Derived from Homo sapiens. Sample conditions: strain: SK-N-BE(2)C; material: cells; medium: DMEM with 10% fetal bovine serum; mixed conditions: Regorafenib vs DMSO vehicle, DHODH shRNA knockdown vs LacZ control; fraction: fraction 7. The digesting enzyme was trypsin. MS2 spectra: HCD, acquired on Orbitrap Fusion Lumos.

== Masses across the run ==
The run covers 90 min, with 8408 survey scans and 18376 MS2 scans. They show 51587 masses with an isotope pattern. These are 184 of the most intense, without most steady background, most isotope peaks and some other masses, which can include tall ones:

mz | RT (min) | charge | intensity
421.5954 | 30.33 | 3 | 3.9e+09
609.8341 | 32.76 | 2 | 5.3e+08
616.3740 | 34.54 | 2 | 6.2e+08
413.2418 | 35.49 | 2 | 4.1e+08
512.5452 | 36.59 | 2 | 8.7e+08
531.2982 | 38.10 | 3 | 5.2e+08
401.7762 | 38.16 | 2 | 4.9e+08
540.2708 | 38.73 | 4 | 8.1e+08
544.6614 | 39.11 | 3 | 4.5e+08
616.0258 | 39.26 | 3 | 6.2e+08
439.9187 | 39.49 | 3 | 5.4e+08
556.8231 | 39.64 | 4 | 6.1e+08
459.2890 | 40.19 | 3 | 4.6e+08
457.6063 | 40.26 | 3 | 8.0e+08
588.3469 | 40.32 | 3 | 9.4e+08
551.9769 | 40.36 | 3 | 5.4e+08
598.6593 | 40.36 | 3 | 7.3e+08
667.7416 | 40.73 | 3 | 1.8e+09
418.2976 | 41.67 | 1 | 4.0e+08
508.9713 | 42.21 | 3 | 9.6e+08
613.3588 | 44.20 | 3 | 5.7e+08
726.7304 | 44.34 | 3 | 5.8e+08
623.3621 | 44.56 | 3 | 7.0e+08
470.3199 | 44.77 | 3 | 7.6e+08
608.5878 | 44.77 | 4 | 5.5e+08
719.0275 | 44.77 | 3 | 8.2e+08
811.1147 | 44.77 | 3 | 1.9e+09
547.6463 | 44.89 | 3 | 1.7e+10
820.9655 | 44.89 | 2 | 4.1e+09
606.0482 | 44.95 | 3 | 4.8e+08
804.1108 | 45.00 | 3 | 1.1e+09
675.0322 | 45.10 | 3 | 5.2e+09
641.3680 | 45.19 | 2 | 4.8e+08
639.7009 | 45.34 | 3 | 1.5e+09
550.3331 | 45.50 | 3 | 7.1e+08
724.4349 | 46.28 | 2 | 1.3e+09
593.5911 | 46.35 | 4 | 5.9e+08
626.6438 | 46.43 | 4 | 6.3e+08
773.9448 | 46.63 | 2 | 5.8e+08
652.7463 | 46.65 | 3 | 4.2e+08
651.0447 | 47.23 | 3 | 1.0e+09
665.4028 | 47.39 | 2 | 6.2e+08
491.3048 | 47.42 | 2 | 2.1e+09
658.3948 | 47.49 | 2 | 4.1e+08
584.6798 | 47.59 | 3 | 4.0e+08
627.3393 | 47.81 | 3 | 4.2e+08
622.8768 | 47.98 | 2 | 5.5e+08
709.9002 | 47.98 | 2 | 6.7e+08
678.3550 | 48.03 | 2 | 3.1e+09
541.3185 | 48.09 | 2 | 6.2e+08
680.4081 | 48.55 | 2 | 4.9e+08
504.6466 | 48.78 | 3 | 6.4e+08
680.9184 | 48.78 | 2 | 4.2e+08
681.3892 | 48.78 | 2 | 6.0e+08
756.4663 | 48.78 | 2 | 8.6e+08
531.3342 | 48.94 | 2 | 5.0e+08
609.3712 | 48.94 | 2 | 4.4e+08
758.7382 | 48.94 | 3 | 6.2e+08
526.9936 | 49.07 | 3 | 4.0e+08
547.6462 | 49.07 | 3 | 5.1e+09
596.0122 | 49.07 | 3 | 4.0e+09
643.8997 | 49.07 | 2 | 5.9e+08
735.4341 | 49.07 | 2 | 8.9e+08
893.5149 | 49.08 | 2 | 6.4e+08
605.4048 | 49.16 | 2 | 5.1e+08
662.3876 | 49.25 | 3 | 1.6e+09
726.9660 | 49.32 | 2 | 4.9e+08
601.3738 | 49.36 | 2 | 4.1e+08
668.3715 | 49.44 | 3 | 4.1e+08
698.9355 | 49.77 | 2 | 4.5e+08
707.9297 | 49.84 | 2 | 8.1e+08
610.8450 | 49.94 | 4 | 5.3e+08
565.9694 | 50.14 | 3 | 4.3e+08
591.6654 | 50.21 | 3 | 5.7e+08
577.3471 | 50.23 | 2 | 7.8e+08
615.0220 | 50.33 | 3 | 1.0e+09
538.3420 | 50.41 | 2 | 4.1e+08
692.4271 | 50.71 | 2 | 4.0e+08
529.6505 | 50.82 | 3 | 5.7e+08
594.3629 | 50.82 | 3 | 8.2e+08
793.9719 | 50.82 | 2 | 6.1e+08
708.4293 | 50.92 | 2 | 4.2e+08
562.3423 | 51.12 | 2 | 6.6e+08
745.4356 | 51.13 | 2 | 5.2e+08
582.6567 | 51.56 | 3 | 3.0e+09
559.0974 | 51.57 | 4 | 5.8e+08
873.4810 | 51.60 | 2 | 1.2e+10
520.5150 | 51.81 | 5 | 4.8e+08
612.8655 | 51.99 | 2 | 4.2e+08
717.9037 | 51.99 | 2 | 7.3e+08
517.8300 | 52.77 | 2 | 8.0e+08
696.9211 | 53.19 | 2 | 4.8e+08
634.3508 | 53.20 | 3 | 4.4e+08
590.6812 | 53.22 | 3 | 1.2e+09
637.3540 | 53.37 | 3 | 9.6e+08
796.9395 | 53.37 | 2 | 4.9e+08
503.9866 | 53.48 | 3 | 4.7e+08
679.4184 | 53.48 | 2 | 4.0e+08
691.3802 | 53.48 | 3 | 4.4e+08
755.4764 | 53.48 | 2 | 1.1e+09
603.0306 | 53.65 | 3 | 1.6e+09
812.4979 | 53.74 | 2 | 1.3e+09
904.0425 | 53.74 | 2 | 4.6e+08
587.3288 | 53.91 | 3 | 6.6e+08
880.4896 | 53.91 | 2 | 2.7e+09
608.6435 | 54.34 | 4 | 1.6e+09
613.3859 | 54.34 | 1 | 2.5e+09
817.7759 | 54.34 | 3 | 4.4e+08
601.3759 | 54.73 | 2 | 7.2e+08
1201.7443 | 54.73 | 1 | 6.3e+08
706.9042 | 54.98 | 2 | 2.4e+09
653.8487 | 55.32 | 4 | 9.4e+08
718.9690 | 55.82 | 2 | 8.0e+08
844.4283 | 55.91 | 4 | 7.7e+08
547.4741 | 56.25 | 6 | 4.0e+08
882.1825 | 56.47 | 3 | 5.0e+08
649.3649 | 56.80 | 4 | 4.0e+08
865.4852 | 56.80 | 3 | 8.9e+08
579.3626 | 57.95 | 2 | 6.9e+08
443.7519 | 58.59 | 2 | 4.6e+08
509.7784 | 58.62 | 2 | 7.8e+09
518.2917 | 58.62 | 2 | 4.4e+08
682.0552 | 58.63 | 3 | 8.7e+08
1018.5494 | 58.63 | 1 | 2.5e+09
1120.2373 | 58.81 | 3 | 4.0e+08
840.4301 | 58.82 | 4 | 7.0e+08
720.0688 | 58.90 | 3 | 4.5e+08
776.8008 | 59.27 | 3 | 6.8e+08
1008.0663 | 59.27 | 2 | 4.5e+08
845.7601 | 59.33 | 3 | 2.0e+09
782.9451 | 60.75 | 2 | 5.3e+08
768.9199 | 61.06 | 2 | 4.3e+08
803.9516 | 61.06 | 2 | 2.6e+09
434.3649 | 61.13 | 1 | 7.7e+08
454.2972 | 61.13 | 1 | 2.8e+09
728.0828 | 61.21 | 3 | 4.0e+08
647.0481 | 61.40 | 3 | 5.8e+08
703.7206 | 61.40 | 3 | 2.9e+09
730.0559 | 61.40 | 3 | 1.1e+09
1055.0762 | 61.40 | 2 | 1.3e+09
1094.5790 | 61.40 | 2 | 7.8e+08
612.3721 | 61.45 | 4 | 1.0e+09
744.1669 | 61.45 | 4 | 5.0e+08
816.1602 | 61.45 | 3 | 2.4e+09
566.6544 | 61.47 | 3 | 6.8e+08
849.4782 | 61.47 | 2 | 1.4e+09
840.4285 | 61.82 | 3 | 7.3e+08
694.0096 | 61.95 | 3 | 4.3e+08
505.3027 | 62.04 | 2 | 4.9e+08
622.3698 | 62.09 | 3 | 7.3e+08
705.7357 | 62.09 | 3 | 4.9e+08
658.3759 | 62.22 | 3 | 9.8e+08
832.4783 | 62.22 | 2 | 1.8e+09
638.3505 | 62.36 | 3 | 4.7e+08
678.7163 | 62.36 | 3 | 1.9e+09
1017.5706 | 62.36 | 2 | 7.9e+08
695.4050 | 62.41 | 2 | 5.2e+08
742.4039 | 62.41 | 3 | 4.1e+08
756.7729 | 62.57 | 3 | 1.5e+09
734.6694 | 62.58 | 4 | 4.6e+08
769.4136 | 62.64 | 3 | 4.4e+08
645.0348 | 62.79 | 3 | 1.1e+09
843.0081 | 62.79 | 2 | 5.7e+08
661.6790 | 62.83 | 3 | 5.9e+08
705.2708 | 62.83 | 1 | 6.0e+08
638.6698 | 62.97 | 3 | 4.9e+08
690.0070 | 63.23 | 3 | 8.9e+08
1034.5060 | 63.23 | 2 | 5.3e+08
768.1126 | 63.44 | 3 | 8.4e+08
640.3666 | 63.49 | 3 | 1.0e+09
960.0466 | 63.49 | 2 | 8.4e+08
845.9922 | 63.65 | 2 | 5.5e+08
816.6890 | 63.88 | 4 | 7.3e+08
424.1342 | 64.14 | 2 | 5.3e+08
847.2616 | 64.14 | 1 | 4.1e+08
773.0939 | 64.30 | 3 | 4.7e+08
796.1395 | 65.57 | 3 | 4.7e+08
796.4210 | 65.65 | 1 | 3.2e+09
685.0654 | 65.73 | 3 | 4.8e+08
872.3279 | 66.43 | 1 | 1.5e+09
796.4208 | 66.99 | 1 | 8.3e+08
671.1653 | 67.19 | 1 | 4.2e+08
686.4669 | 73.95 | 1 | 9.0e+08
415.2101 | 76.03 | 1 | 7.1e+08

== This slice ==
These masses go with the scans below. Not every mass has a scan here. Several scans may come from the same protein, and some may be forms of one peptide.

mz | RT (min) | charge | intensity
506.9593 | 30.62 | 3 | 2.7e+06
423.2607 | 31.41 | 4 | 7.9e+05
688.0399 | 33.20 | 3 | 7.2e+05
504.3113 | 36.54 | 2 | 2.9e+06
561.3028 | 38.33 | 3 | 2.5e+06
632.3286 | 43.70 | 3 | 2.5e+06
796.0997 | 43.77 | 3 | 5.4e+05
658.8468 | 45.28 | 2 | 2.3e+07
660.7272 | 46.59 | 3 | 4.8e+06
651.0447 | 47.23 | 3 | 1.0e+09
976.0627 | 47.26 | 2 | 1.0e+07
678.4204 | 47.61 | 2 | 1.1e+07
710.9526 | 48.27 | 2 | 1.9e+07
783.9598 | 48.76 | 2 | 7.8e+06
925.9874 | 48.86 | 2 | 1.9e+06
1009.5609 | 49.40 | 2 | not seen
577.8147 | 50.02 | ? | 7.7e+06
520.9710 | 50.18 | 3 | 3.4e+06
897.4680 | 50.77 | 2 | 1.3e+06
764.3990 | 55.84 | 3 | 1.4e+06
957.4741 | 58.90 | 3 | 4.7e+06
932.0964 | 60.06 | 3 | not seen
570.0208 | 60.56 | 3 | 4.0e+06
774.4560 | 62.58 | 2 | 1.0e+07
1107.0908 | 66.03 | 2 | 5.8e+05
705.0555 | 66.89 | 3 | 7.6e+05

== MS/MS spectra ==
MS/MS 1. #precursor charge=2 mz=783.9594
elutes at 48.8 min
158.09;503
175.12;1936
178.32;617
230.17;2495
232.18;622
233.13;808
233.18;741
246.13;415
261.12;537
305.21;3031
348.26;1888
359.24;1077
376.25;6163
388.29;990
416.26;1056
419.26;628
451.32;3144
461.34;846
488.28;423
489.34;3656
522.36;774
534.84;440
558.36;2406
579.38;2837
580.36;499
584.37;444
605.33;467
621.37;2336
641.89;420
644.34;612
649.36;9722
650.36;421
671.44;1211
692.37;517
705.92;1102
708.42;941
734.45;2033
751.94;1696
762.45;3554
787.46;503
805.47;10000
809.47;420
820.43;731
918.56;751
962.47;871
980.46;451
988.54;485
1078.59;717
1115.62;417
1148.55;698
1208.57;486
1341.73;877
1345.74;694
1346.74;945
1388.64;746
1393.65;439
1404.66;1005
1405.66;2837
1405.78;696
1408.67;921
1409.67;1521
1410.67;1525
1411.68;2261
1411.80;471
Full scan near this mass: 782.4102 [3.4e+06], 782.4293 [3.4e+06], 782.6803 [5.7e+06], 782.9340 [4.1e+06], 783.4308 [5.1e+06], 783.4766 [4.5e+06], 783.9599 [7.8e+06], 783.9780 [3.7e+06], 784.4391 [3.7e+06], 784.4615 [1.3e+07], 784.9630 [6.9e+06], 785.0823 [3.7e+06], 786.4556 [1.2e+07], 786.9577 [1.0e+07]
Top hit: [+304.2071]-AIC[+57.0215]IPEGAK[+304.2071]
Certainty: 99%
Alternative assignments: none found
Identified fragments: 451.32 (y1+) | 522.36 (y2+) | 579.38 (y3+) | 708.42 (y4+) | 805.47 (y5+) | 918.56 (y6+) | 1078.59 (y7+) | 376.25 (b1+) | 489.34 (b2+) | 649.36 (b3+) | 762.45 (b4+) | 988.54 (b6+) | 787.46 (y5-H2O+) | 348.26 (a1+) | 461.34 (a2+) | 621.37 (a3+) | 734.45 (a4+) | 305.21 (cleaved tag)
Looks chimeric with: [+304.2071]-NWSQC[+57.0215]VELAR/2 at m/z 783.90, with 175.12 (y1+) | 359.24 (y3+) | 488.28 (y4+) | 605.33 (b2+) | 692.37 (b3+) | 820.43 (b4+) | 962.47 (y8+) | 980.46 (b5+) | 1148.55 (y9+) | 1208.57 (b7+)

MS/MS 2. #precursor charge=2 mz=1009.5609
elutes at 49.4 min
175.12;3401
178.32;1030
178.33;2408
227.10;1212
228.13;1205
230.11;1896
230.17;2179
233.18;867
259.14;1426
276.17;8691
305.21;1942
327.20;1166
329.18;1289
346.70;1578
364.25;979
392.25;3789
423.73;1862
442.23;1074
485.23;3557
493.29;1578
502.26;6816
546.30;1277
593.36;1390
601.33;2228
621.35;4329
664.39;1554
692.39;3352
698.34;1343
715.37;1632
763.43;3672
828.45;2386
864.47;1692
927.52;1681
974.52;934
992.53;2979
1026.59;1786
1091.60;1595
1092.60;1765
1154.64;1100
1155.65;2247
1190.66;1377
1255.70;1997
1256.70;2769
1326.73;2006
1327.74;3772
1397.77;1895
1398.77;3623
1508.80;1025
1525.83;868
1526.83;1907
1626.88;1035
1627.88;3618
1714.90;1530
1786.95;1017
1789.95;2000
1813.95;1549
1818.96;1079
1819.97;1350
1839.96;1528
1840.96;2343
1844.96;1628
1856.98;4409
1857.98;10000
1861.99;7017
Top hit: [+304.2071]-STQAATQVVLNVPETR
Certainty: 99%
Alternative assignments: none found
Identified fragments: 175.12 (y1+) | 276.17 (y2+) | 502.26 (y4+) | 601.33 (y5+) | 715.37 (y6+) | 828.45 (y7+) | 927.52 (y8+) | 1026.59 (y9+) | 1154.64 (y10+) | 1255.70 (y11+) | 1326.73 (y12+) | 1397.77 (y13+) | 1525.83 (y14+) | 1626.88 (y15+) | 392.25 (b1+) | 493.29 (b2+) | 621.35 (b3+) | 692.39 (b4+) | 763.43 (b5+) | 864.47 (b6+) | 992.53 (b7+) | 1091.60 (b8+) | 1190.66 (b9+) | 259.14 (y2-NH3+) | 485.23 (y4-NH3+) | 698.34 (y6-NH3+) | 1508.80 (y14-NH3+) | 974.52 (b7-H2O+) | 364.25 (a1+) | 593.36 (a3+) | 664.39 (a4+) | 227.10 (int. PE) | 228.13 (int. QV) | 230.11 (int. TQ) | 327.20 (int. QVV) | 329.18 (int. TQV) | 305.21 (cleaved tag) | 1092.60 (b8+ 13C) | 1256.70 (y11+ 13C)

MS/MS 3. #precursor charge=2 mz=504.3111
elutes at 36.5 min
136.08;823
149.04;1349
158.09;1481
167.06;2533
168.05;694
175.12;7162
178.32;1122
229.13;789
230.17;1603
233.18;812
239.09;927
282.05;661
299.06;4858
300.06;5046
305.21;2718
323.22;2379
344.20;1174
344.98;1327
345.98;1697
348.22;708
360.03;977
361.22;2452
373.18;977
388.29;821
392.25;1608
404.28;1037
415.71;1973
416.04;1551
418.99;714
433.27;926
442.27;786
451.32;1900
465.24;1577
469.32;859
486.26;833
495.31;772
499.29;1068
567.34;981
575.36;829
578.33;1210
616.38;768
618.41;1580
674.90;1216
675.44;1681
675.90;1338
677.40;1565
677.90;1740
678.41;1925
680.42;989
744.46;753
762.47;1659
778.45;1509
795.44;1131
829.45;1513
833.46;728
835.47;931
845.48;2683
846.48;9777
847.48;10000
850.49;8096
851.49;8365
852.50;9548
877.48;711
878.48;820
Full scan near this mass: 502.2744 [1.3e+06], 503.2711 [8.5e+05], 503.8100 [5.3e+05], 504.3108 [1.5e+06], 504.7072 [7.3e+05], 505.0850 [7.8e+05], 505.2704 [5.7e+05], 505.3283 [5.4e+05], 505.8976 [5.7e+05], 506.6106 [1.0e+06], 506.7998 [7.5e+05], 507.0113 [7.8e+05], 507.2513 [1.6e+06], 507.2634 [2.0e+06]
Top hit: [+304.2071]-SIIGSAR
Certainty: 90%
Alternative assignments: none found
Identified fragments: 175.12 (y1+) | 616.38 (y6+) | 392.25 (b1+) | 618.41 (b3+) | 675.44 (b4+) | 762.47 (b5+) | 158.09 (y1-NH3+) | 229.13 (y2-NH3+) | 373.18 (y4-NH3+) | 486.26 (y5-NH3+) | 744.46 (b5-H2O+) | 495.31 (parent-H2O++) | 305.21 (cleaved tag)

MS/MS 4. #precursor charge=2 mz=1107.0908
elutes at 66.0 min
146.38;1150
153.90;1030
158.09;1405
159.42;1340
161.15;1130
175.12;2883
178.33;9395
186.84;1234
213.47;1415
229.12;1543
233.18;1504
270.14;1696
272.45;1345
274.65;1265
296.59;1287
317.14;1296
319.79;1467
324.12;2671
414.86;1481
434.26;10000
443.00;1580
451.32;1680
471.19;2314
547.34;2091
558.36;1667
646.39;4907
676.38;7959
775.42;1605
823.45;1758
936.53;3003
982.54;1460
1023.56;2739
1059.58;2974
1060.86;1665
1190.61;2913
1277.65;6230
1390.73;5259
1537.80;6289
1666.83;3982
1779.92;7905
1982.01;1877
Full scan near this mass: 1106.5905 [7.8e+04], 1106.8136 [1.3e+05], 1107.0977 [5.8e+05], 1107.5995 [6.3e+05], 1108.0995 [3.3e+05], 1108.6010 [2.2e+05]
Top hit: [+304.2071]-ELEFLSMANVELSSLAR
Certainty: 99%
Alternative assignments: none found
Identified fragments: 175.12 (y1+) | 646.39 (y6+) | 775.42 (y7+) | 1059.58 (y10+) | 1190.61 (y11+) | 1277.65 (y12+) | 1390.73 (y13+) | 1537.80 (y14+) | 1666.83 (y15+) | 1779.92 (y16+) | 434.26 (b1+) | 547.34 (b2+) | 676.38 (b3+) | 823.45 (b4+) | 936.53 (b5+) | 1023.56 (b6+) | 158.09 (y1-NH3+) | 229.12 (int. VE)

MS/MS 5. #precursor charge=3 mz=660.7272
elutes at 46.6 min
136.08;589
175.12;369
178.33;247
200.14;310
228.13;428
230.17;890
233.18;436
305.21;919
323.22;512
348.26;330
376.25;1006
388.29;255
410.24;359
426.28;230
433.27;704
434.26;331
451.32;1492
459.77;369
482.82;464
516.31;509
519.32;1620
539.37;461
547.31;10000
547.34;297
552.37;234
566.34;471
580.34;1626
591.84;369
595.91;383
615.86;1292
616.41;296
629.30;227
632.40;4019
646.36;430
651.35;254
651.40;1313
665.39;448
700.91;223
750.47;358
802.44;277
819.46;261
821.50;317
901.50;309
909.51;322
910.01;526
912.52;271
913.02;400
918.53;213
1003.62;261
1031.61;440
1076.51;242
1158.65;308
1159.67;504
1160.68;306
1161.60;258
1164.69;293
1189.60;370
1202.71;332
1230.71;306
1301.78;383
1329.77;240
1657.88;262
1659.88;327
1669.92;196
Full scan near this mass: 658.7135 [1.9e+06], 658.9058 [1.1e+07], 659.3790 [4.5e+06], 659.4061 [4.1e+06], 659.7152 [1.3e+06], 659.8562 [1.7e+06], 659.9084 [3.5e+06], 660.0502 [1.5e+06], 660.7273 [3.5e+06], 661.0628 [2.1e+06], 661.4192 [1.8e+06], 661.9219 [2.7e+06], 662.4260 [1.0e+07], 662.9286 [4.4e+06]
Top hit: [+304.2071]-RTQEVLQAVAEK[+304.2071]
Certainty: 99%
Alternative assignments: none found
Identified fragments: 451.32 (y1+) | 651.40 (y3+) | 750.47 (y4+) | 821.50 (y5+) | 819.46 (b4+) | 410.24 (b4++) | 918.53 (b5+) | 459.77 (b5++) | 1031.61 (b6+) | 516.31 (b6++) | 1159.67 (b7+) | 580.34 (b7++) | 1230.71 (b8+) | 615.86 (b8++) | 1329.77 (b9+) | 665.39 (b9++) | 700.91 (b10++) | 802.44 (b4-NH3+) | 901.50 (b5-NH3+) | 1003.62 (a6+) | 1202.71 (a8+) | 1301.78 (a9+) | 305.21 (cleaved tag)

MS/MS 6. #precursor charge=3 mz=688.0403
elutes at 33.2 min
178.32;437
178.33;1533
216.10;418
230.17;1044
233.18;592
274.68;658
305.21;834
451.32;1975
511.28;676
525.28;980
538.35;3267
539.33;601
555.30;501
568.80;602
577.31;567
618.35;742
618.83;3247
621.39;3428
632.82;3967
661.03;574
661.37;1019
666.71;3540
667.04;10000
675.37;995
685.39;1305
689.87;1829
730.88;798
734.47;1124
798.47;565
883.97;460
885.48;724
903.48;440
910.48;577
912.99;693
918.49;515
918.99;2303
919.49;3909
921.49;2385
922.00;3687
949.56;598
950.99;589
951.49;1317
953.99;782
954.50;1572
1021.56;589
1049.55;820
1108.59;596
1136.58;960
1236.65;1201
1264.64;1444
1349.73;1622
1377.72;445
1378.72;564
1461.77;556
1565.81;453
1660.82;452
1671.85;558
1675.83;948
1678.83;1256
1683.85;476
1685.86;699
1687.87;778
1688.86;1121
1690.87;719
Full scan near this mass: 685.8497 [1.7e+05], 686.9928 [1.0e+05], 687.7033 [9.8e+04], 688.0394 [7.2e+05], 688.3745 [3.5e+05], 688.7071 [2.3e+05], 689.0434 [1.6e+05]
Top hit: [+304.2071]-SRSPSTESQLM[+15.9949]SK[+304.2071]
Certainty: 99%
Alternative assignments: none found
Identified fragments: 451.32 (y1+) | 538.35 (y2+) | 685.39 (y3+) | 798.47 (y4+) | 274.68 (b2++) | 1049.55 (b7+) | 525.28 (b7++) | 1136.58 (b8+) | 568.80 (b8++) | 1264.64 (b9+) | 632.82 (b9++) | 1377.72 (b10+) | 621.39 (y3-CH4SO+) | 734.47 (y4-CH4SO+) | 949.56 (y6-CH4SO+) | 618.35 (b3-NH3+) | 903.48 (b6-NH3+) | 1021.56 (a7+) | 1108.59 (a8+) | 1236.65 (a9+) | 1349.73 (a10+) | 666.71 (parent-CH4SO+++) | 305.21 (cleaved tag) | 1378.72 (b10+ 13C)

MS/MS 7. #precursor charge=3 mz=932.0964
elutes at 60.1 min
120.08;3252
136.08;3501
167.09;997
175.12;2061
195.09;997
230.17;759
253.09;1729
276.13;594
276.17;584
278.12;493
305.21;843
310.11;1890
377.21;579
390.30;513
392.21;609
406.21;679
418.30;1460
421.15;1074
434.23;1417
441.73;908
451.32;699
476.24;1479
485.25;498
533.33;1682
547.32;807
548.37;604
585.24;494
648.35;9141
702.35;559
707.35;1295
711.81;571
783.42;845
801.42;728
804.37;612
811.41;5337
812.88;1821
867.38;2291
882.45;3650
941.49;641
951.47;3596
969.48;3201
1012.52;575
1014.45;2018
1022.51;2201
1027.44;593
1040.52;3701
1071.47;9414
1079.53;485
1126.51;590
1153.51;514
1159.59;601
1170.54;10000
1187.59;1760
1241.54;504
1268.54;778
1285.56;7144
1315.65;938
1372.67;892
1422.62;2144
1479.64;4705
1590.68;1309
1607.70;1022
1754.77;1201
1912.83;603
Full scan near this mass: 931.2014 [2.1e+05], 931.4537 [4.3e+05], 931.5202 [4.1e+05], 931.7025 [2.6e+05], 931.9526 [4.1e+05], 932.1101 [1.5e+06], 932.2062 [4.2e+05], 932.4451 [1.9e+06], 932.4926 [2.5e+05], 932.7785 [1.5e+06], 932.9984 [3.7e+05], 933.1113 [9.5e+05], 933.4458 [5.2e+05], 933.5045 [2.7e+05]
Top hit: [+304.2071]-LDDYASAFQGHDVGFC[+57.0215]C[+57.0215]LGTTR
Certainty: 99%
Alternative assignments: none found
Identified fragments: 175.12 (y1+) | 276.17 (y2+) | 377.21 (y3+) | 434.23 (y4+) | 547.32 (y5+) | 707.35 (y6+) | 867.38 (y7+) | 1014.45 (y8+) | 1071.47 (y9+) | 1170.54 (y10+) | 1285.56 (y11+) | 1422.62 (y12+) | 711.81 (y12++) | 1479.64 (y13+) | 1607.70 (y14+) | 1754.77 (y15+) | 1912.83 (y17+) | 418.30 (b1+) | 533.33 (b2+) | 648.35 (b3+) | 811.41 (b4+) | 882.45 (b5+) | 969.48 (b6+) | 1040.52 (b7+) | 1187.59 (b8+) | 1315.65 (b9+) | 1372.67 (b10+) | 812.88 (b12++) | 1153.51 (y10-NH3+) | 1268.54 (y11-NH3+) | 1590.68 (y14-NH3+) | 951.47 (b6-H2O+) | 1022.51 (b7-H2O+) | 390.30 (a1+) | 783.42 (a4+) | 941.49 (a6+) | 1012.52 (a7+) | 1159.59 (a8+) | 167.09 (int. GH-CO) | 195.09 (int. GH) | 253.09 (int. HD) | 276.13 (int. FQ) | 310.11 (int. GHD) | 120.08 (F immonium) | 136.08 (Y immonium) | 305.21 (cleaved tag)

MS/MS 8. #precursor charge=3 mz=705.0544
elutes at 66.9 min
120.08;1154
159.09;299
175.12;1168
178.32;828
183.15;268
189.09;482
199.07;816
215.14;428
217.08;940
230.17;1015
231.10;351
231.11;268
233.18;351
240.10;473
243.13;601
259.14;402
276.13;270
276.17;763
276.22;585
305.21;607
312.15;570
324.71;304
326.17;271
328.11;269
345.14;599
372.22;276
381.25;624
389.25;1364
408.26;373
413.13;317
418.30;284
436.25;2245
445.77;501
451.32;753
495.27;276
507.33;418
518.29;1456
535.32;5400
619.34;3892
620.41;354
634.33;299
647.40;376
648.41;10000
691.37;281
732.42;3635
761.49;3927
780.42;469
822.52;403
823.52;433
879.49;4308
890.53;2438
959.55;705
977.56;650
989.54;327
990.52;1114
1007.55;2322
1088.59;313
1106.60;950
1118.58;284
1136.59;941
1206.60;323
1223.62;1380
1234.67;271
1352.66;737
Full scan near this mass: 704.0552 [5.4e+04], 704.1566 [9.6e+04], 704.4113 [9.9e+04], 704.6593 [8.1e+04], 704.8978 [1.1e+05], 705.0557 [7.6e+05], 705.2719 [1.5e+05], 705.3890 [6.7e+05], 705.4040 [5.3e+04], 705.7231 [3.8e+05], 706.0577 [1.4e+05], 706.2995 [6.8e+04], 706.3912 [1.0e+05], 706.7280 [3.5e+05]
Top hit: [+304.2071]-MVLLESEQFLTELTR
Certainty: 99%
Alternative assignments: none found
Identified fragments: 175.12 (y1+) | 276.17 (y2+) | 389.25 (y3+) | 518.29 (y4+) | 619.34 (y5+) | 732.42 (y6+) | 879.49 (y7+) | 1007.55 (y8+) | 1136.59 (y9+) | 1223.62 (y10+) | 1352.66 (y11+) | 436.25 (b1+) | 535.32 (b2+) | 648.41 (b3+) | 761.49 (b4+) | 890.53 (b5+) | 977.56 (b6+) | 1106.60 (b7+) | 1234.67 (b8+) | 259.14 (y2-NH3+) | 372.22 (y3-NH3+) | 989.54 (y8-H2O+) | 990.52 (y8-NH3+) | 495.27 (y8-H2O++) | 1118.58 (y9-H2O+) | 1206.60 (y10-NH3+) | 959.55 (b6-H2O+) | 1088.59 (b7-H2O+) | 408.26 (a1+) | 507.33 (a2+) | 620.41 (a3+) | 189.09 (int. ES-CO) | 199.07 (int. ES-H2O) | 215.14 (int. LT) | 217.08 (int. ES) | 231.10 (int. TE) | 243.13 (int. LE) | 276.13 (int. QF) | 345.14 (int. SEQ) | 120.08 (F immonium) | 305.21 (cleaved tag)

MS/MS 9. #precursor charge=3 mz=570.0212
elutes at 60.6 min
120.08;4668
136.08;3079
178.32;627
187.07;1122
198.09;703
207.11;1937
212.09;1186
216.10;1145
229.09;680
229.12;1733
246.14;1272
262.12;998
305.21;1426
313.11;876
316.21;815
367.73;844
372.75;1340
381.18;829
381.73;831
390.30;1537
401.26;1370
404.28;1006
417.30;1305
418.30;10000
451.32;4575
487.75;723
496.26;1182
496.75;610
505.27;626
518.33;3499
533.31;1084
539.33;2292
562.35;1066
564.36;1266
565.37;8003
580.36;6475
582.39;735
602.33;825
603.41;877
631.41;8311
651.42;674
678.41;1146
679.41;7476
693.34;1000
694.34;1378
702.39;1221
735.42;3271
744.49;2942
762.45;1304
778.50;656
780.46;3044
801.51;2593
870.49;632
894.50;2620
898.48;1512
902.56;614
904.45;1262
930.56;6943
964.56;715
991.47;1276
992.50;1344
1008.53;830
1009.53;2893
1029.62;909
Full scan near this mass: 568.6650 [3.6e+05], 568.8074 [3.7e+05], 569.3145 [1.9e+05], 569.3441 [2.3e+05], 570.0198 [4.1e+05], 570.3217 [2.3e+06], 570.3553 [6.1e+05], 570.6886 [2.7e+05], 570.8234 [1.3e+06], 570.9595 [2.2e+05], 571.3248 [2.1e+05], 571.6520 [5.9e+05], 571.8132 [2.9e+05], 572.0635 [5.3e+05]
Top hit: [+304.2071]-VNILGEVVEK[+304.2071]
Certainty: 99%
Alternative assignments: none found
Identified fragments: 451.32 (y1+) | 580.36 (y2+) | 778.50 (y4+) | 964.56 (y6+) | 539.33 (y7++) | 404.28 (b1+) | 518.33 (b2+) | 631.41 (b3+) | 744.49 (b4+) | 801.51 (b5+) | 930.56 (b6+) | 1029.62 (b7+) | 562.35 (y2-H2O+) | 603.41 (a3+) | 902.56 (a6+) | 305.21 (cleaved tag)

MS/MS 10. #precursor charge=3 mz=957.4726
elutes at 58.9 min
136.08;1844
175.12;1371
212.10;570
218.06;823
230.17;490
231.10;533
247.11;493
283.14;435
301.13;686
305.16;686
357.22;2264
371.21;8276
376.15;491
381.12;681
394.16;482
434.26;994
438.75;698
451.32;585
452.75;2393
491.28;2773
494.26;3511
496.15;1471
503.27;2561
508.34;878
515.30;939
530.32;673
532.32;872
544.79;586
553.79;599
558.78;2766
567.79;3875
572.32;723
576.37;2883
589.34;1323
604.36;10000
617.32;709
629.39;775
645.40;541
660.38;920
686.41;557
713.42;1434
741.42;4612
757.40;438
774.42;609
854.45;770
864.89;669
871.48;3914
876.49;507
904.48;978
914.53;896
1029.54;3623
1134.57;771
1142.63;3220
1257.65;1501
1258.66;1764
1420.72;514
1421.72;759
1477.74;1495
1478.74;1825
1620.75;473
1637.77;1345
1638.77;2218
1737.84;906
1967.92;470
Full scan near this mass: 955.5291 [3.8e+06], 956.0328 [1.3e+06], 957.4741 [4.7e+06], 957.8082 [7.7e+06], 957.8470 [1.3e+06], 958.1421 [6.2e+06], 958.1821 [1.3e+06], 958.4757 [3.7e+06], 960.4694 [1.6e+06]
Top hit: [+304.2071]-EGLHYTEVC[+57.0215]GYDIASPNAGPLFR
Certainty: 99%
Alternative assignments: none found
Identified fragments: 175.12 (y1+) | 532.32 (y4+) | 589.34 (y5+) | 660.38 (y6+) | 774.42 (y7+) | 871.48 (y8+) | 1029.54 (y10+) | 1142.63 (y11+) | 1257.65 (y12+) | 1420.72 (y13+) | 1477.74 (y14+) | 1637.77 (y15+) | 434.26 (b1+) | 491.28 (b2+) | 604.36 (b3+) | 741.42 (b4+) | 371.21 (b4++) | 904.48 (b5+) | 452.75 (b5++) | 503.27 (b6++) | 1134.57 (b7+) | 567.79 (b7++) | 617.32 (b8++) | 864.89 (b12++) | 305.16 (y2-NH3+) | 515.30 (y4-NH3+) | 572.32 (y5-NH3+) | 757.40 (y7-NH3+) | 854.45 (y8-NH3+) | 1620.75 (y15-NH3+) | 494.26 (b6-H2O++) | 558.78 (b7-H2O++) | 576.37 (a3+) | 713.42 (a4+) | 876.49 (a5+) | 212.10 (int. PN) | 218.06 (int. C[+57.0215]G) | 231.10 (int. TE) | 283.14 (int. PNA) | 301.13 (int. HY) | 376.15 (int. YTE-H2O) | 381.12 (int. C[+57.0215]GY) | 394.16 (int. YTE) | 496.15 (int. C[+57.0215]GYD) | 136.08 (Y immonium) | 1258.66 (y12+ 13C) | 1421.72 (y13+ 13C) | 1478.74 (y14+ 13C) | 1638.77 (y15+ 13C)

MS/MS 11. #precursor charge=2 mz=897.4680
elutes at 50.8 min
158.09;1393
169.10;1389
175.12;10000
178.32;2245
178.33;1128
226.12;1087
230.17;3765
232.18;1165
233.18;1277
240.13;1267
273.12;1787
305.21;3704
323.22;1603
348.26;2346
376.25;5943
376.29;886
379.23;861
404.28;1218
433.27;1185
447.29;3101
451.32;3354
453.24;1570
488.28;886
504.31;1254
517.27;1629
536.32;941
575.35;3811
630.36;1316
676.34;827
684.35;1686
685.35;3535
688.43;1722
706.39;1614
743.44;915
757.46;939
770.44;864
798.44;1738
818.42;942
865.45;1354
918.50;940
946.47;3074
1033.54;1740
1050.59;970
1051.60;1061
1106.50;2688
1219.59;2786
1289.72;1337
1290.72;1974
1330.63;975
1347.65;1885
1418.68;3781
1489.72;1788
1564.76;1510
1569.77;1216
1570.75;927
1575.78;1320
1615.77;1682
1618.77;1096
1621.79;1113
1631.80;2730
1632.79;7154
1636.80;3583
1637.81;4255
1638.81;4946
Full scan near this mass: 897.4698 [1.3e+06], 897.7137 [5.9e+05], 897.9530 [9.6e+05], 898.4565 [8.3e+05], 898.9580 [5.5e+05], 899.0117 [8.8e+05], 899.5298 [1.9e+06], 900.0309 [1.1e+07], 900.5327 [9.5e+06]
Top hit: [+304.2071]-AAQLC[+57.0215]GAGMAAVVDR
Certainty: 99%
Alternative assignments: none found
Identified fragments: 175.12 (y1+) | 488.28 (y4+) | 630.36 (y6+) | 818.42 (y8+) | 946.47 (y10+) | 1106.50 (y11+) | 1219.59 (y12+) | 1347.65 (y13+) | 1418.68 (y14+) | 376.25 (b1+) | 447.29 (b2+) | 575.35 (b3+) | 688.43 (b4+) | 1033.54 (b8+) | 158.09 (y1-NH3+) | 273.12 (y2-NH3+) | 1330.63 (y13-NH3+) | 348.26 (a1+) | 305.21 (cleaved tag)

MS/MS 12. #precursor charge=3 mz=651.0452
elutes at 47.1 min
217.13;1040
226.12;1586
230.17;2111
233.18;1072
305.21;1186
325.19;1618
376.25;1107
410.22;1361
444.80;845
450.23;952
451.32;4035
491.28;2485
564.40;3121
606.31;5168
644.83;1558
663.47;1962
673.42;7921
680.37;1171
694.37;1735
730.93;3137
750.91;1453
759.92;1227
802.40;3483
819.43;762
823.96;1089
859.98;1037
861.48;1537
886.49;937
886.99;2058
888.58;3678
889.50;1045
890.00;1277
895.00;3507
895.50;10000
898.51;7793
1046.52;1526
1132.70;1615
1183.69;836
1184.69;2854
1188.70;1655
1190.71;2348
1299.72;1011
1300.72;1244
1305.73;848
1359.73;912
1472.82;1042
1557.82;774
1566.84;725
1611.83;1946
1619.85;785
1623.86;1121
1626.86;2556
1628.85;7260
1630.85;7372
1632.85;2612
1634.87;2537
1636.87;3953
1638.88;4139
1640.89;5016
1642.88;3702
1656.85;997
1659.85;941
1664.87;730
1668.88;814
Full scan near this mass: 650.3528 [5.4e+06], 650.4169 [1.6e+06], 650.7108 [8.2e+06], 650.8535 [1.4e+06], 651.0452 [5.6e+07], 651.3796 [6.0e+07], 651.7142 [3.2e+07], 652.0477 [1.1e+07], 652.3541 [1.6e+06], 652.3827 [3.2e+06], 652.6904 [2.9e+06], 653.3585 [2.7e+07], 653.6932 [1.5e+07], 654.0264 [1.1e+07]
Top hit: [+304.2071]-ADDGRPFPQVIK[+304.2071]
Certainty: 99%
Alternative assignments: none found
Identified fragments: 451.32 (y1+) | 564.40 (y2+) | 663.47 (y3+) | 888.58 (y5+) | 444.80 (y5++) | 1132.70 (y7+) | 673.42 (y9++) | 730.93 (y10++) | 376.25 (b1+) | 491.28 (b2+) | 606.31 (b3+) | 819.43 (b5+) | 410.22 (b5++) | 644.83 (b9++) | 694.37 (b10++) | 750.91 (b11++) | 802.40 (b5-NH3+) | 450.23 (b6-NH3++) | 1046.52 (b7-NH3+) | 325.19 (int. PQV) | 305.21 (cleaved tag)

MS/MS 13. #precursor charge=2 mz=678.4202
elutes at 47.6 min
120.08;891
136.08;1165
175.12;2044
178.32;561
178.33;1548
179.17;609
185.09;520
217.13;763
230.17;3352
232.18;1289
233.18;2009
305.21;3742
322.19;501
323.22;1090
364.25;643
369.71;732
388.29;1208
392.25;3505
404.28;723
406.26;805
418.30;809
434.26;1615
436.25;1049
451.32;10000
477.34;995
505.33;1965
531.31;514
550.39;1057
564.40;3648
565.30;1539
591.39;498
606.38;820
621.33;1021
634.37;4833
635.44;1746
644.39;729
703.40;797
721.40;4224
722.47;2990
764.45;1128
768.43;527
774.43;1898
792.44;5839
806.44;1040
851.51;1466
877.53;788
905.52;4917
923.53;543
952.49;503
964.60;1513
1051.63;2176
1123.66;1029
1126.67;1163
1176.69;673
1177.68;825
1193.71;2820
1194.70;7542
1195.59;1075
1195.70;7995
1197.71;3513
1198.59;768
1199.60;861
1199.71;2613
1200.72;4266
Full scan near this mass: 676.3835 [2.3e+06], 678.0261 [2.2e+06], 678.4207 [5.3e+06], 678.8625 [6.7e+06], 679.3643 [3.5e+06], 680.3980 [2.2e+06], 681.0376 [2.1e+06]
Top hit: [+304.2071]-SLESALK[+304.2071]
Certainty: 99%
Alternative assignments: none found
Identified fragments: 451.32 (y1+) | 564.40 (y2+) | 635.44 (y3+) | 722.47 (y4+) | 851.51 (y5+) | 964.60 (y6+) | 392.25 (b1+) | 505.33 (b2+) | 634.37 (b3+) | 721.40 (b4+) | 792.44 (b5+) | 905.52 (b6+) | 703.40 (b4-H2O+) | 774.43 (b5-H2O+) | 364.25 (a1+) | 477.34 (a2+) | 606.38 (a3+) | 764.45 (a5+) | 877.53 (a6+) | 305.21 (cleaved tag)

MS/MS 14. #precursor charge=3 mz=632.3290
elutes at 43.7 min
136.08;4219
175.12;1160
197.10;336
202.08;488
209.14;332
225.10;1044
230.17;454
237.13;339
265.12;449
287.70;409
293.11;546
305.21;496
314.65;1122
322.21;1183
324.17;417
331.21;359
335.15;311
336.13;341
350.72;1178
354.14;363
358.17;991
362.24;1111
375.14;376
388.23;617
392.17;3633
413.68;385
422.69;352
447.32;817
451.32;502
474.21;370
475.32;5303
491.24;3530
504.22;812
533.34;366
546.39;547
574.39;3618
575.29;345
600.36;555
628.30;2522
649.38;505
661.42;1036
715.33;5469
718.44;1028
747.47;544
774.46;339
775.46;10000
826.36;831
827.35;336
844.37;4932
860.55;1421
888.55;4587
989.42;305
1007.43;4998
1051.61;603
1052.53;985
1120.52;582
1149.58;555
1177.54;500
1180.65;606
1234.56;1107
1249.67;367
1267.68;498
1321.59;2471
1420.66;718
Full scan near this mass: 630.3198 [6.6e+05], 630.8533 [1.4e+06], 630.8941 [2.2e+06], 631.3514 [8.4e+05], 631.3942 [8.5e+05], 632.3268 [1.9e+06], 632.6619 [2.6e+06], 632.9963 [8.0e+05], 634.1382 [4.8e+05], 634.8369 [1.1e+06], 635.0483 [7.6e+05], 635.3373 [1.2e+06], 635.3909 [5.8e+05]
Top hit: [+304.2071]-GLVSGGLYESHVGC[+57.0215]R
Certainty: 90%
Alternative assignments: none found
Identified fragments: 175.12 (y1+) | 335.15 (y2+) | 392.17 (y3+) | 491.24 (y4+) | 628.30 (y5+) | 314.65 (y5++) | 715.33 (y6+) | 358.17 (y6++) | 844.37 (y7+) | 422.69 (y7++) | 1007.43 (y8+) | 504.22 (y8++) | 1120.52 (y9+) | 1177.54 (y10+) | 1234.56 (y11+) | 1321.59 (y12+) | 1420.66 (y13+) | 362.24 (b1+) | 475.32 (b2+) | 574.39 (b3+) | 661.42 (b4+) | 718.44 (b5+) | 775.46 (b6+) | 888.55 (b7+) | 1051.61 (b8+) | 1180.65 (b9+) | 1267.68 (b10+) | 375.14 (y3-NH3+) | 474.21 (y4-NH3+) | 826.36 (y7-H2O+) | 827.35 (y7-NH3+) | 413.68 (y7-H2O++) | 989.42 (y8-H2O+) | 1249.67 (b10-H2O+) | 447.32 (a2+) | 546.39 (a3+) | 747.47 (a6+) | 860.55 (a7+) | 197.10 (int. SH-CO) | 202.08 (int. SGG) | 209.14 (int. HV-CO) | 225.10 (int. SH) | 237.13 (int. HV) | 265.12 (int. YE-CO) | 293.11 (int. YE) | 324.17 (int. SHV) | 336.13 (int. ESH-H2O) | 354.14 (int. ESH) | 136.08 (Y immonium) | 305.21 (cleaved tag)

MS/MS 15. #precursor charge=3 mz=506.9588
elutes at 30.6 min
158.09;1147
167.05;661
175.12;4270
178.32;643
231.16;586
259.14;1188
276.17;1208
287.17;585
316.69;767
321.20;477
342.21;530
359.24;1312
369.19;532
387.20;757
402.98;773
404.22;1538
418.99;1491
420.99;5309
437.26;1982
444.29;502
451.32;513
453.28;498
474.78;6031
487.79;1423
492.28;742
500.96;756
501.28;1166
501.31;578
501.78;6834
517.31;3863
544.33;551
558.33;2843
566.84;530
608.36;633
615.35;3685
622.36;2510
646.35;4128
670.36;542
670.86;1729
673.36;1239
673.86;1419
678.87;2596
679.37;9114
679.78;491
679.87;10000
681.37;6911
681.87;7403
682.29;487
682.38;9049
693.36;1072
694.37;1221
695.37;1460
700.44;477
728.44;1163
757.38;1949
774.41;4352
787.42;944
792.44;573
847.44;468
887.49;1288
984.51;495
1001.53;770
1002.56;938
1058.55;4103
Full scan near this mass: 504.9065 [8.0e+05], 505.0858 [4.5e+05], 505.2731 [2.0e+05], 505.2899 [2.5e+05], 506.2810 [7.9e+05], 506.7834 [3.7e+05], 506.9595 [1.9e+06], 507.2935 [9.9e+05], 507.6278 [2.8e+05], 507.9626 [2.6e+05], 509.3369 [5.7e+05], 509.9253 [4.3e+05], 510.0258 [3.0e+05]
Top hit: [+304.2071]-RGNIQEIQTR
Certainty: 99%
Alternative assignments: none found
Identified fragments: 175.12 (y1+) | 276.17 (y2+) | 404.22 (y3+) | 517.31 (y4+) | 646.35 (y5+) | 774.41 (y6+) | 887.49 (y7+) | 1001.53 (y8+) | 1058.55 (y9+) | 231.16 (b1++) | 316.69 (b3++) | 437.26 (b5++) | 1002.56 (b6+) | 501.78 (b6++) | 558.33 (b7++) | 622.36 (b8++) | 158.09 (y1-NH3+) | 259.14 (y2-NH3+) | 387.20 (y3-NH3+) | 757.38 (y6-NH3+) | 984.51 (y8-NH3+) | 501.31 (b2-NH3+) | 615.35 (b3-NH3+) | 728.44 (b4-NH3+) | 500.96 (parent-H2O+++) | 501.28 (parent-NH3+++)

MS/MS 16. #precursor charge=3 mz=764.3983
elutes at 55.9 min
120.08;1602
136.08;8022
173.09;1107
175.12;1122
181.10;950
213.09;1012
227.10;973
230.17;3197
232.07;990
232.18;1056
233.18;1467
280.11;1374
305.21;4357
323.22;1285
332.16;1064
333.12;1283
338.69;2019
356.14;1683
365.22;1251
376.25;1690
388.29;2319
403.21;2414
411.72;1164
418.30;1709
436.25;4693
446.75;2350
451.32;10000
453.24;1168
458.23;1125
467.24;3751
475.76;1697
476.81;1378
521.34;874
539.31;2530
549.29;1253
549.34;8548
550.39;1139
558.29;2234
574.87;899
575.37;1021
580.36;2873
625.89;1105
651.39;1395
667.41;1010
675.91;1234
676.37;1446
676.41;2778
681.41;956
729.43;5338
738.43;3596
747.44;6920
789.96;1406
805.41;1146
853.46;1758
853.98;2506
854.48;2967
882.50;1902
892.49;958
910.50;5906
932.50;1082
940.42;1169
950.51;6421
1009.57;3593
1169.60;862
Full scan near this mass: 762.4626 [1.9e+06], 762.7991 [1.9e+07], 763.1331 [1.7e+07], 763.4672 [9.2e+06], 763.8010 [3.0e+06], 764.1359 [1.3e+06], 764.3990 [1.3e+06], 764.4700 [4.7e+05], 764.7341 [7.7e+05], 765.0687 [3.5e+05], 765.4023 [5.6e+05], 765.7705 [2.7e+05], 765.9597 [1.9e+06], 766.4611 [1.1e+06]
Top hit: [+304.2071]-MLPTYVC[+57.0215]ATPDGTEK[+304.2071]
Certainty: 99%
Alternative assignments: none found
Identified fragments: 451.32 (y1+) | 580.36 (y2+) | 681.41 (y3+) | 738.43 (y4+) | 853.46 (y5+) | 950.51 (y6+) | 475.76 (y6++) | 436.25 (b1+) | 549.34 (b2+) | 747.44 (b4+) | 910.50 (b5+) | 1009.57 (b6+) | 1169.60 (b7+) | 932.50 (y6-H2O+) | 729.43 (b4-H2O+) | 892.49 (b5-H2O+) | 521.34 (a2+) | 882.50 (a5+) | 173.09 (int. AT) | 213.09 (int. PD) | 232.07 (int. C[+57.0215]A) | 333.12 (int. C[+57.0215]AT) | 136.08 (Y immonium) | 305.21 (cleaved tag)

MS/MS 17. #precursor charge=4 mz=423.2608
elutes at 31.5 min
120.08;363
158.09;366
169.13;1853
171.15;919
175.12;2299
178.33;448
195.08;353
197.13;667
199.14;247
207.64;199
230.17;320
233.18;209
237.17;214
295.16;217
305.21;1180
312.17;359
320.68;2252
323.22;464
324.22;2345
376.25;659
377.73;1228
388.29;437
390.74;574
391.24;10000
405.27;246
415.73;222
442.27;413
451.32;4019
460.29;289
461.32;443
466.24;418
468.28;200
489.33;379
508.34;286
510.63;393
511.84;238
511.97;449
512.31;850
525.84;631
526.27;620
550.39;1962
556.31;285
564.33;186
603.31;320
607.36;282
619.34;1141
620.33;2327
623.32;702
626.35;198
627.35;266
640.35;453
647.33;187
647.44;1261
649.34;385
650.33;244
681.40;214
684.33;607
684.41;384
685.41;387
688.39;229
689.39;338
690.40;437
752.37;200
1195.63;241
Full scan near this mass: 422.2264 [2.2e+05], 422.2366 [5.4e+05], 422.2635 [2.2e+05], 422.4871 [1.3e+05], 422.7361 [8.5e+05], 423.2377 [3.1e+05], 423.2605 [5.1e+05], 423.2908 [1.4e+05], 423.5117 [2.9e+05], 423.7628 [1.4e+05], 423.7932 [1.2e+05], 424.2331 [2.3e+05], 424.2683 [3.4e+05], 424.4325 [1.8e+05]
Top hit: [+304.2071]-ALK[+304.2071]EPPRDR
Certainty: 99%
Alternative assignments: none found
Identified fragments: 175.12 (y1+) | 640.35 (y5+) | 320.68 (y5++) | 376.25 (b1+) | 489.33 (b2+) | 461.32 (b3++) | 525.84 (b4++) | 158.09 (y1-NH3+) | 526.27 (y4-NH3+) | 623.32 (y5-NH3+) | 312.17 (y5-NH3++) | 752.37 (y6-NH3+) | 305.21 (cleaved tag)

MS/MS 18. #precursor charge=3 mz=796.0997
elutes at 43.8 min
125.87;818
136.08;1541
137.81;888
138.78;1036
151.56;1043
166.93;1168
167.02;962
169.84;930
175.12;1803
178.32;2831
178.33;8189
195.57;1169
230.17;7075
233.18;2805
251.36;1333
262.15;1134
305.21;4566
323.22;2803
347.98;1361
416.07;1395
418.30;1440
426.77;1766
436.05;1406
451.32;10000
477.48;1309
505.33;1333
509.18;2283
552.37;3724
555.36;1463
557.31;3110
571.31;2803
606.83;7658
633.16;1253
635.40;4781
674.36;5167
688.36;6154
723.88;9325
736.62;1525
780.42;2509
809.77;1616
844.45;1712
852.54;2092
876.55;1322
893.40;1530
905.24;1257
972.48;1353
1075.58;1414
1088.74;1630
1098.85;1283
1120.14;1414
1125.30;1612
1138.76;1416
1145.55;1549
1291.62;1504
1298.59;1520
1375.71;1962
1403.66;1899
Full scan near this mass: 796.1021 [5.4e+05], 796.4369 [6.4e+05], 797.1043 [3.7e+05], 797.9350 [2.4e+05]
Top hit: [+304.2071]-K[+304.2071]DC[+57.0215]EAYALQM[+15.9949]TK[+304.2071]
Certainty: 99%
Alternative assignments: none found
Identified fragments: 451.32 (y1+) | 552.37 (y2+) | 852.54 (b2+) | 426.77 (b2++) | 571.31 (b4++) | 606.83 (b5++) | 1375.71 (b6+) | 688.36 (b6++) | 723.88 (b7++) | 780.42 (b8++) | 844.45 (b9++) | 635.40 (y3-CH4SO+) | 876.55 (y5-CH4SO+) | 136.08 (Y immonium) | 305.21 (cleaved tag)

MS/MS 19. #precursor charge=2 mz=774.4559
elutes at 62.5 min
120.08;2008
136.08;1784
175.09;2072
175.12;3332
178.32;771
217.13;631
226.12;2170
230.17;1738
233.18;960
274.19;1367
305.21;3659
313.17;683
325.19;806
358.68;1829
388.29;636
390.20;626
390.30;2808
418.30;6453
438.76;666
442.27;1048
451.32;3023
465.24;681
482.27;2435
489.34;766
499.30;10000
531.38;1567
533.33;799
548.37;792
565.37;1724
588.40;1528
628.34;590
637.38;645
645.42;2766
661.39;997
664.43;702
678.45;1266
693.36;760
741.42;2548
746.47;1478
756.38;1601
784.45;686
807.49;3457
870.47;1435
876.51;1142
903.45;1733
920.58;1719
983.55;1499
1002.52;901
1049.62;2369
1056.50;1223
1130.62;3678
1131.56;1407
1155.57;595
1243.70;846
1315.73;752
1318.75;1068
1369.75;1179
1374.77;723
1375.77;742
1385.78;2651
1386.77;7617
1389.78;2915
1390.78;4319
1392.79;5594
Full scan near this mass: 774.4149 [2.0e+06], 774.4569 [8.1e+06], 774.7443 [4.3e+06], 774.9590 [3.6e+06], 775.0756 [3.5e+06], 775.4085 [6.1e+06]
Top hit: [+304.2071]-LFLELEPQVR
Certainty: 99%
Alternative assignments: none found
Identified fragments: 175.12 (y1+) | 274.19 (y2+) | 499.30 (y4+) | 628.34 (y5+) | 741.42 (y6+) | 870.47 (y7+) | 983.55 (y8+) | 1130.62 (y9+) | 418.30 (b1+) | 565.37 (b2+) | 678.45 (b3+) | 807.49 (b4+) | 920.58 (b5+) | 1049.62 (b6+) | 482.27 (y4-NH3+) | 390.30 (a1+) | 325.19 (int. PQV) | 390.20 (int. FLE) | 120.08 (F immonium) | 305.21 (cleaved tag)

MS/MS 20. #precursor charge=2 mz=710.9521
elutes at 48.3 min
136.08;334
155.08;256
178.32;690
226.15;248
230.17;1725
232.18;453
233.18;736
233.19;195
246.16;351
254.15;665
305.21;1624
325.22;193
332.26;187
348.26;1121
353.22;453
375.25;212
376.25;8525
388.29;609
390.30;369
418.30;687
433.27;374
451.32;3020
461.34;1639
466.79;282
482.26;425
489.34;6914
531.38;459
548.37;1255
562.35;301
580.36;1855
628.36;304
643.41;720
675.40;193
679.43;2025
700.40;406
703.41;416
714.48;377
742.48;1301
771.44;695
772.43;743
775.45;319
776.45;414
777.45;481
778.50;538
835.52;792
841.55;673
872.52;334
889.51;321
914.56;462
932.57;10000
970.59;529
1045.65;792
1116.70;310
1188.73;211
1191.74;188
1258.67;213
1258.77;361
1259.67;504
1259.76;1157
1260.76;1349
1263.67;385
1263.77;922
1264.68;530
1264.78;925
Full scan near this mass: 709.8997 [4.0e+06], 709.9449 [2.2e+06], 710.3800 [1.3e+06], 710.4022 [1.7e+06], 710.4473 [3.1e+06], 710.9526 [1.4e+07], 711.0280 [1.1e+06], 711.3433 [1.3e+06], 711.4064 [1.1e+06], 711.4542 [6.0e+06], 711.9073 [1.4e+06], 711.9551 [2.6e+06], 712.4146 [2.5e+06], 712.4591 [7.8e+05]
Top hit: [+304.2071]-AIPGVVEK[+304.2071]
Certainty: 99%
Alternative assignments: none found
Identified fragments: 451.32 (y1+) | 580.36 (y2+) | 679.43 (y3+) | 778.50 (y4+) | 835.52 (y5+) | 932.57 (y6+) | 466.79 (y6++) | 1045.65 (y7+) | 376.25 (b1+) | 489.34 (b2+) | 643.41 (b4+) | 742.48 (b5+) | 841.55 (b6+) | 970.59 (b7+) | 562.35 (y2-H2O+) | 914.56 (y6-H2O+) | 348.26 (a1+) | 461.34 (a2+) | 714.48 (a5+) | 155.08 (int. PG) | 254.15 (int. PGV) | 353.22 (int. PGVV) | 482.26 (int. PGVVE) | 305.21 (cleaved tag)

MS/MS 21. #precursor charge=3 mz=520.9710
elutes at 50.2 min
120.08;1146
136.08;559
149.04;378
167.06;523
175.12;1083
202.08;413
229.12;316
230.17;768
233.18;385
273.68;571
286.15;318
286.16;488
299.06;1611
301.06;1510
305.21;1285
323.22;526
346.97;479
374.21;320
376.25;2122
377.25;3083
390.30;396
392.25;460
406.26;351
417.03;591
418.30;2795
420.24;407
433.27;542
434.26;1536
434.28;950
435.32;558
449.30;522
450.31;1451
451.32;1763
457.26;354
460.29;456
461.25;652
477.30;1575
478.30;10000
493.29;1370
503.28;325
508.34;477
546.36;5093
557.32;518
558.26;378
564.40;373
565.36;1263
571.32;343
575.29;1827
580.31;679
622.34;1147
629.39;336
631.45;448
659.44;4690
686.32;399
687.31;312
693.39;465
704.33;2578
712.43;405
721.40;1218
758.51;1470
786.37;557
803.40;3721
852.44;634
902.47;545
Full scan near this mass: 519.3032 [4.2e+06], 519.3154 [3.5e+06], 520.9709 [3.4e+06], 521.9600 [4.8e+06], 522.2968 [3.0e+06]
Top hit: [+304.2071]-LQLVVENSAQR
Certainty: 99%
Alternative assignments: none found
Identified fragments: 175.12 (y1+) | 374.21 (y3+) | 461.25 (y4+) | 575.29 (y5+) | 704.33 (y6+) | 803.40 (y7+) | 902.47 (y8+) | 418.30 (b1+) | 546.36 (b2+) | 659.44 (b3+) | 758.51 (b4+) | 286.15 (y2-NH3+) | 558.26 (y5-NH3+) | 686.32 (y6-H2O+) | 687.31 (y6-NH3+) | 786.37 (y7-NH3+) | 390.30 (a1+) | 631.45 (a3+) | 305.21 (cleaved tag)

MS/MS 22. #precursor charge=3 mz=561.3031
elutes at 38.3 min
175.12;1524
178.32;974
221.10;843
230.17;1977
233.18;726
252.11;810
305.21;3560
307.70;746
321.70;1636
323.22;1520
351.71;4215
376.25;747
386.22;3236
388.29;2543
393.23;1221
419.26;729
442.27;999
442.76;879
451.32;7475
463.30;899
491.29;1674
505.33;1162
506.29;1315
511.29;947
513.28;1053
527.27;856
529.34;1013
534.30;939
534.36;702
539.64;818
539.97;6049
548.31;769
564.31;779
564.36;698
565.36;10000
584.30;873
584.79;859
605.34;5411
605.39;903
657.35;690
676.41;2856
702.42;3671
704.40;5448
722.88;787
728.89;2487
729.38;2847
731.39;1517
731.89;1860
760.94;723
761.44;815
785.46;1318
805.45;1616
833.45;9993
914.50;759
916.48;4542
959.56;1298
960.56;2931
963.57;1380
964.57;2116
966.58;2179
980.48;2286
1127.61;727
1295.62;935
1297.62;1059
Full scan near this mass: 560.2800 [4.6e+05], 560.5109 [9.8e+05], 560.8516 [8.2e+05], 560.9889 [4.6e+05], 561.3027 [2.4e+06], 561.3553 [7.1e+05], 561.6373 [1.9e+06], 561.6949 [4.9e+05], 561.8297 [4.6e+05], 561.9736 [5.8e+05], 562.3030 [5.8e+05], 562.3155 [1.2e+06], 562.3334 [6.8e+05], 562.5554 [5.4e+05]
Top hit: [+304.2071]-WGGVEM[+15.9949]HNK[+304.2071]
Certainty: 99%
Alternative assignments: none found
Identified fragments: 451.32 (y1+) | 565.36 (y2+) | 702.42 (y3+) | 351.71 (y3++) | 491.29 (b1+) | 548.31 (b2+) | 605.34 (b3+) | 704.40 (b4+) | 833.45 (b5+) | 980.48 (b6+) | 785.46 (y4-CH4SO+) | 914.50 (y5-CH4SO+) | 1127.61 (y8-CH4SO+) | 916.48 (b6-CH4SO+) | 463.30 (a1+) | 676.41 (a4+) | 805.45 (a5+) | 539.97 (parent-CH4SO+++) | 305.21 (cleaved tag)

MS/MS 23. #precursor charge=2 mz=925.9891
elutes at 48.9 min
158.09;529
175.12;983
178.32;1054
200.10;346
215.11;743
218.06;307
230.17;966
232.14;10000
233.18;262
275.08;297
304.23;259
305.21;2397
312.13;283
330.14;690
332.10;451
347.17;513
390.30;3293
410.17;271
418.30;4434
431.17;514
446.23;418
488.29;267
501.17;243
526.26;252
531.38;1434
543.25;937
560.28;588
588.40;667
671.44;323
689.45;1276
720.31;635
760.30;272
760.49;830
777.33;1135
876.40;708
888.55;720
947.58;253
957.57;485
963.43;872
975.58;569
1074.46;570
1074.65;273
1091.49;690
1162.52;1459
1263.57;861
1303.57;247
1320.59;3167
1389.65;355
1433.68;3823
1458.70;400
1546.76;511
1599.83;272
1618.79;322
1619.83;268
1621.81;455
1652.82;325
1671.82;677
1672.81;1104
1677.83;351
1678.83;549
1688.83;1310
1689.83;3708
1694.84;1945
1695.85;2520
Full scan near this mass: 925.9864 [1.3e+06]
Top hit: [+304.2071]-ILGTAQSVGC[+57.0215]NVDGR
Certainty: 99%
Alternative assignments: none found
Identified fragments: 175.12 (y1+) | 232.14 (y2+) | 347.17 (y3+) | 446.23 (y4+) | 560.28 (y5+) | 720.31 (y6+) | 777.33 (y7+) | 876.40 (y8+) | 963.43 (y9+) | 1091.49 (y10+) | 1162.52 (y11+) | 1263.57 (y12+) | 1320.59 (y13+) | 1433.68 (y14+) | 418.30 (b1+) | 531.38 (b2+) | 588.40 (b3+) | 689.45 (b4+) | 760.49 (b5+) | 888.55 (b6+) | 975.58 (b7+) | 1074.65 (b8+) | 1619.83 (b13+) | 158.09 (y1-NH3+) | 215.11 (y2-NH3+) | 330.14 (y3-NH3+) | 543.25 (y5-NH3+) | 760.30 (y7-NH3+) | 1074.46 (y10-NH3+) | 1303.57 (y13-NH3+) | 671.44 (b4-H2O+) | 957.57 (b7-H2O+) | 390.30 (a1+) | 947.58 (a7+) | 200.10 (int. AQ) | 218.06 (int. GC[+57.0215]) | 275.08 (int. C[+57.0215]N) | 332.10 (int. GC[+57.0215]N) | 431.17 (int. VGC[+57.0215]N) | 305.21 (cleaved tag)

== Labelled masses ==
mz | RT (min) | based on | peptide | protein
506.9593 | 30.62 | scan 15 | [+304.2071]-RGNIQEIQTR | GFM2
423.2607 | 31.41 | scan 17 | [+304.2071]-ALK[+304.2071]EPPRDR | RPL12
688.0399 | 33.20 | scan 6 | [+304.2071]-SRSPSTESQLM[+15.9949]SK[+304.2071] | ADD2
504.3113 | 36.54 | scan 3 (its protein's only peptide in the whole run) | [+304.2071]-SIIGSAR | MRPL11 (rests on one peptide)
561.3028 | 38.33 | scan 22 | [+304.2071]-WGGVEM[+15.9949]HNK[+304.2071] | HK2
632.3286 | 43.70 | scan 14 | [+304.2071]-GLVSGGLYESHVGC[+57.0215]R | -
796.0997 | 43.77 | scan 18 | [+304.2071]-K[+304.2071]DC[+57.0215]EAYALQM[+15.9949]TK[+304.2071] | MTREX
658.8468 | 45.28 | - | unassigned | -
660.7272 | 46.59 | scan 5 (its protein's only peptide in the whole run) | [+304.2071]-RTQEVLQAVAEK[+304.2071] | AKAP12 (rests on one peptide)
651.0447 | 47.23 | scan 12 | [+304.2071]-ADDGRPFPQVIK[+304.2071] | ALDOA
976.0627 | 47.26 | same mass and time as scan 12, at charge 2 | [+304.2071]-ADDGRPFPQVIK[+304.2071] | ALDOA
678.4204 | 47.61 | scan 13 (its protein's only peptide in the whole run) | [+304.2071]-SLESALK[+304.2071] | ARPC1B (rests on one peptide)
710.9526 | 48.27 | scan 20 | [+304.2071]-AIPGVVEK[+304.2071] | MTREX
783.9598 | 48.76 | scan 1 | [+304.2071]-AIC[+57.0215]IPEGAK[+304.2071] | DARS2
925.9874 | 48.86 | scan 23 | [+304.2071]-ILGTAQSVGC[+57.0215]NVDGR | RPL12
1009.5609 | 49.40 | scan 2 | [+304.2071]-STQAATQVVLNVPETR | PMPCB
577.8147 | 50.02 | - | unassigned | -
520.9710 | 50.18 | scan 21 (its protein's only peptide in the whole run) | [+304.2071]-LQLVVENSAQR | CCDC22 (rests on one peptide)
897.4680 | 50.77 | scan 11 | [+304.2071]-AAQLC[+57.0215]GAGMAAVVDR | HK2
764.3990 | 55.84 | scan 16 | [+304.2071]-MLPTYVC[+57.0215]ATPDGTEK[+304.2071] | HK2
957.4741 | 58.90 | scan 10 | [+304.2071]-EGLHYTEVC[+57.0215]GYDIASPNAGPLFR | TPP2
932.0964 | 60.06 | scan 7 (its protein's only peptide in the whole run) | [+304.2071]-LDDYASAFQGHDVGFC[+57.0215]C[+57.0215]LGTTR | HTATIP2 (rests on one peptide)
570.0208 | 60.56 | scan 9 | [+304.2071]-VNILGEVVEK[+304.2071] | ADD2
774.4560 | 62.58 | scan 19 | [+304.2071]-LFLELEPQVR | GPS1
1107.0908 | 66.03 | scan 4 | [+304.2071]-ELEFLSMANVELSSLAR | ANP32E
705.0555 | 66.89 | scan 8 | [+304.2071]-MVLLESEQFLTELTR | SRP14

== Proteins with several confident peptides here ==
- Scans 6 and 9: 2 peptides of Beta-adducin (ADD2, P35612). These scans cover residues 188-197 and 528-540 of its 726 residues.
- Scans 11, 16 and 22: 3 peptides of Hexokinase-2 (HK2, P52789). These scans cover residues 511-525, 550-558 and 830-844 of its 917 residues.
- Scans 17 and 23: 2 peptides of Large ribosomal subunit protein uL11 (RPL12, P30050). These scans cover residues 84-92 and 132-146 of its 165 residues.
- Scans 18 and 20: 2 peptides of Exosome RNA helicase MTR4 (MTREX, P42285). These scans cover residues 397-408 and 597-604 of its 1042 residues.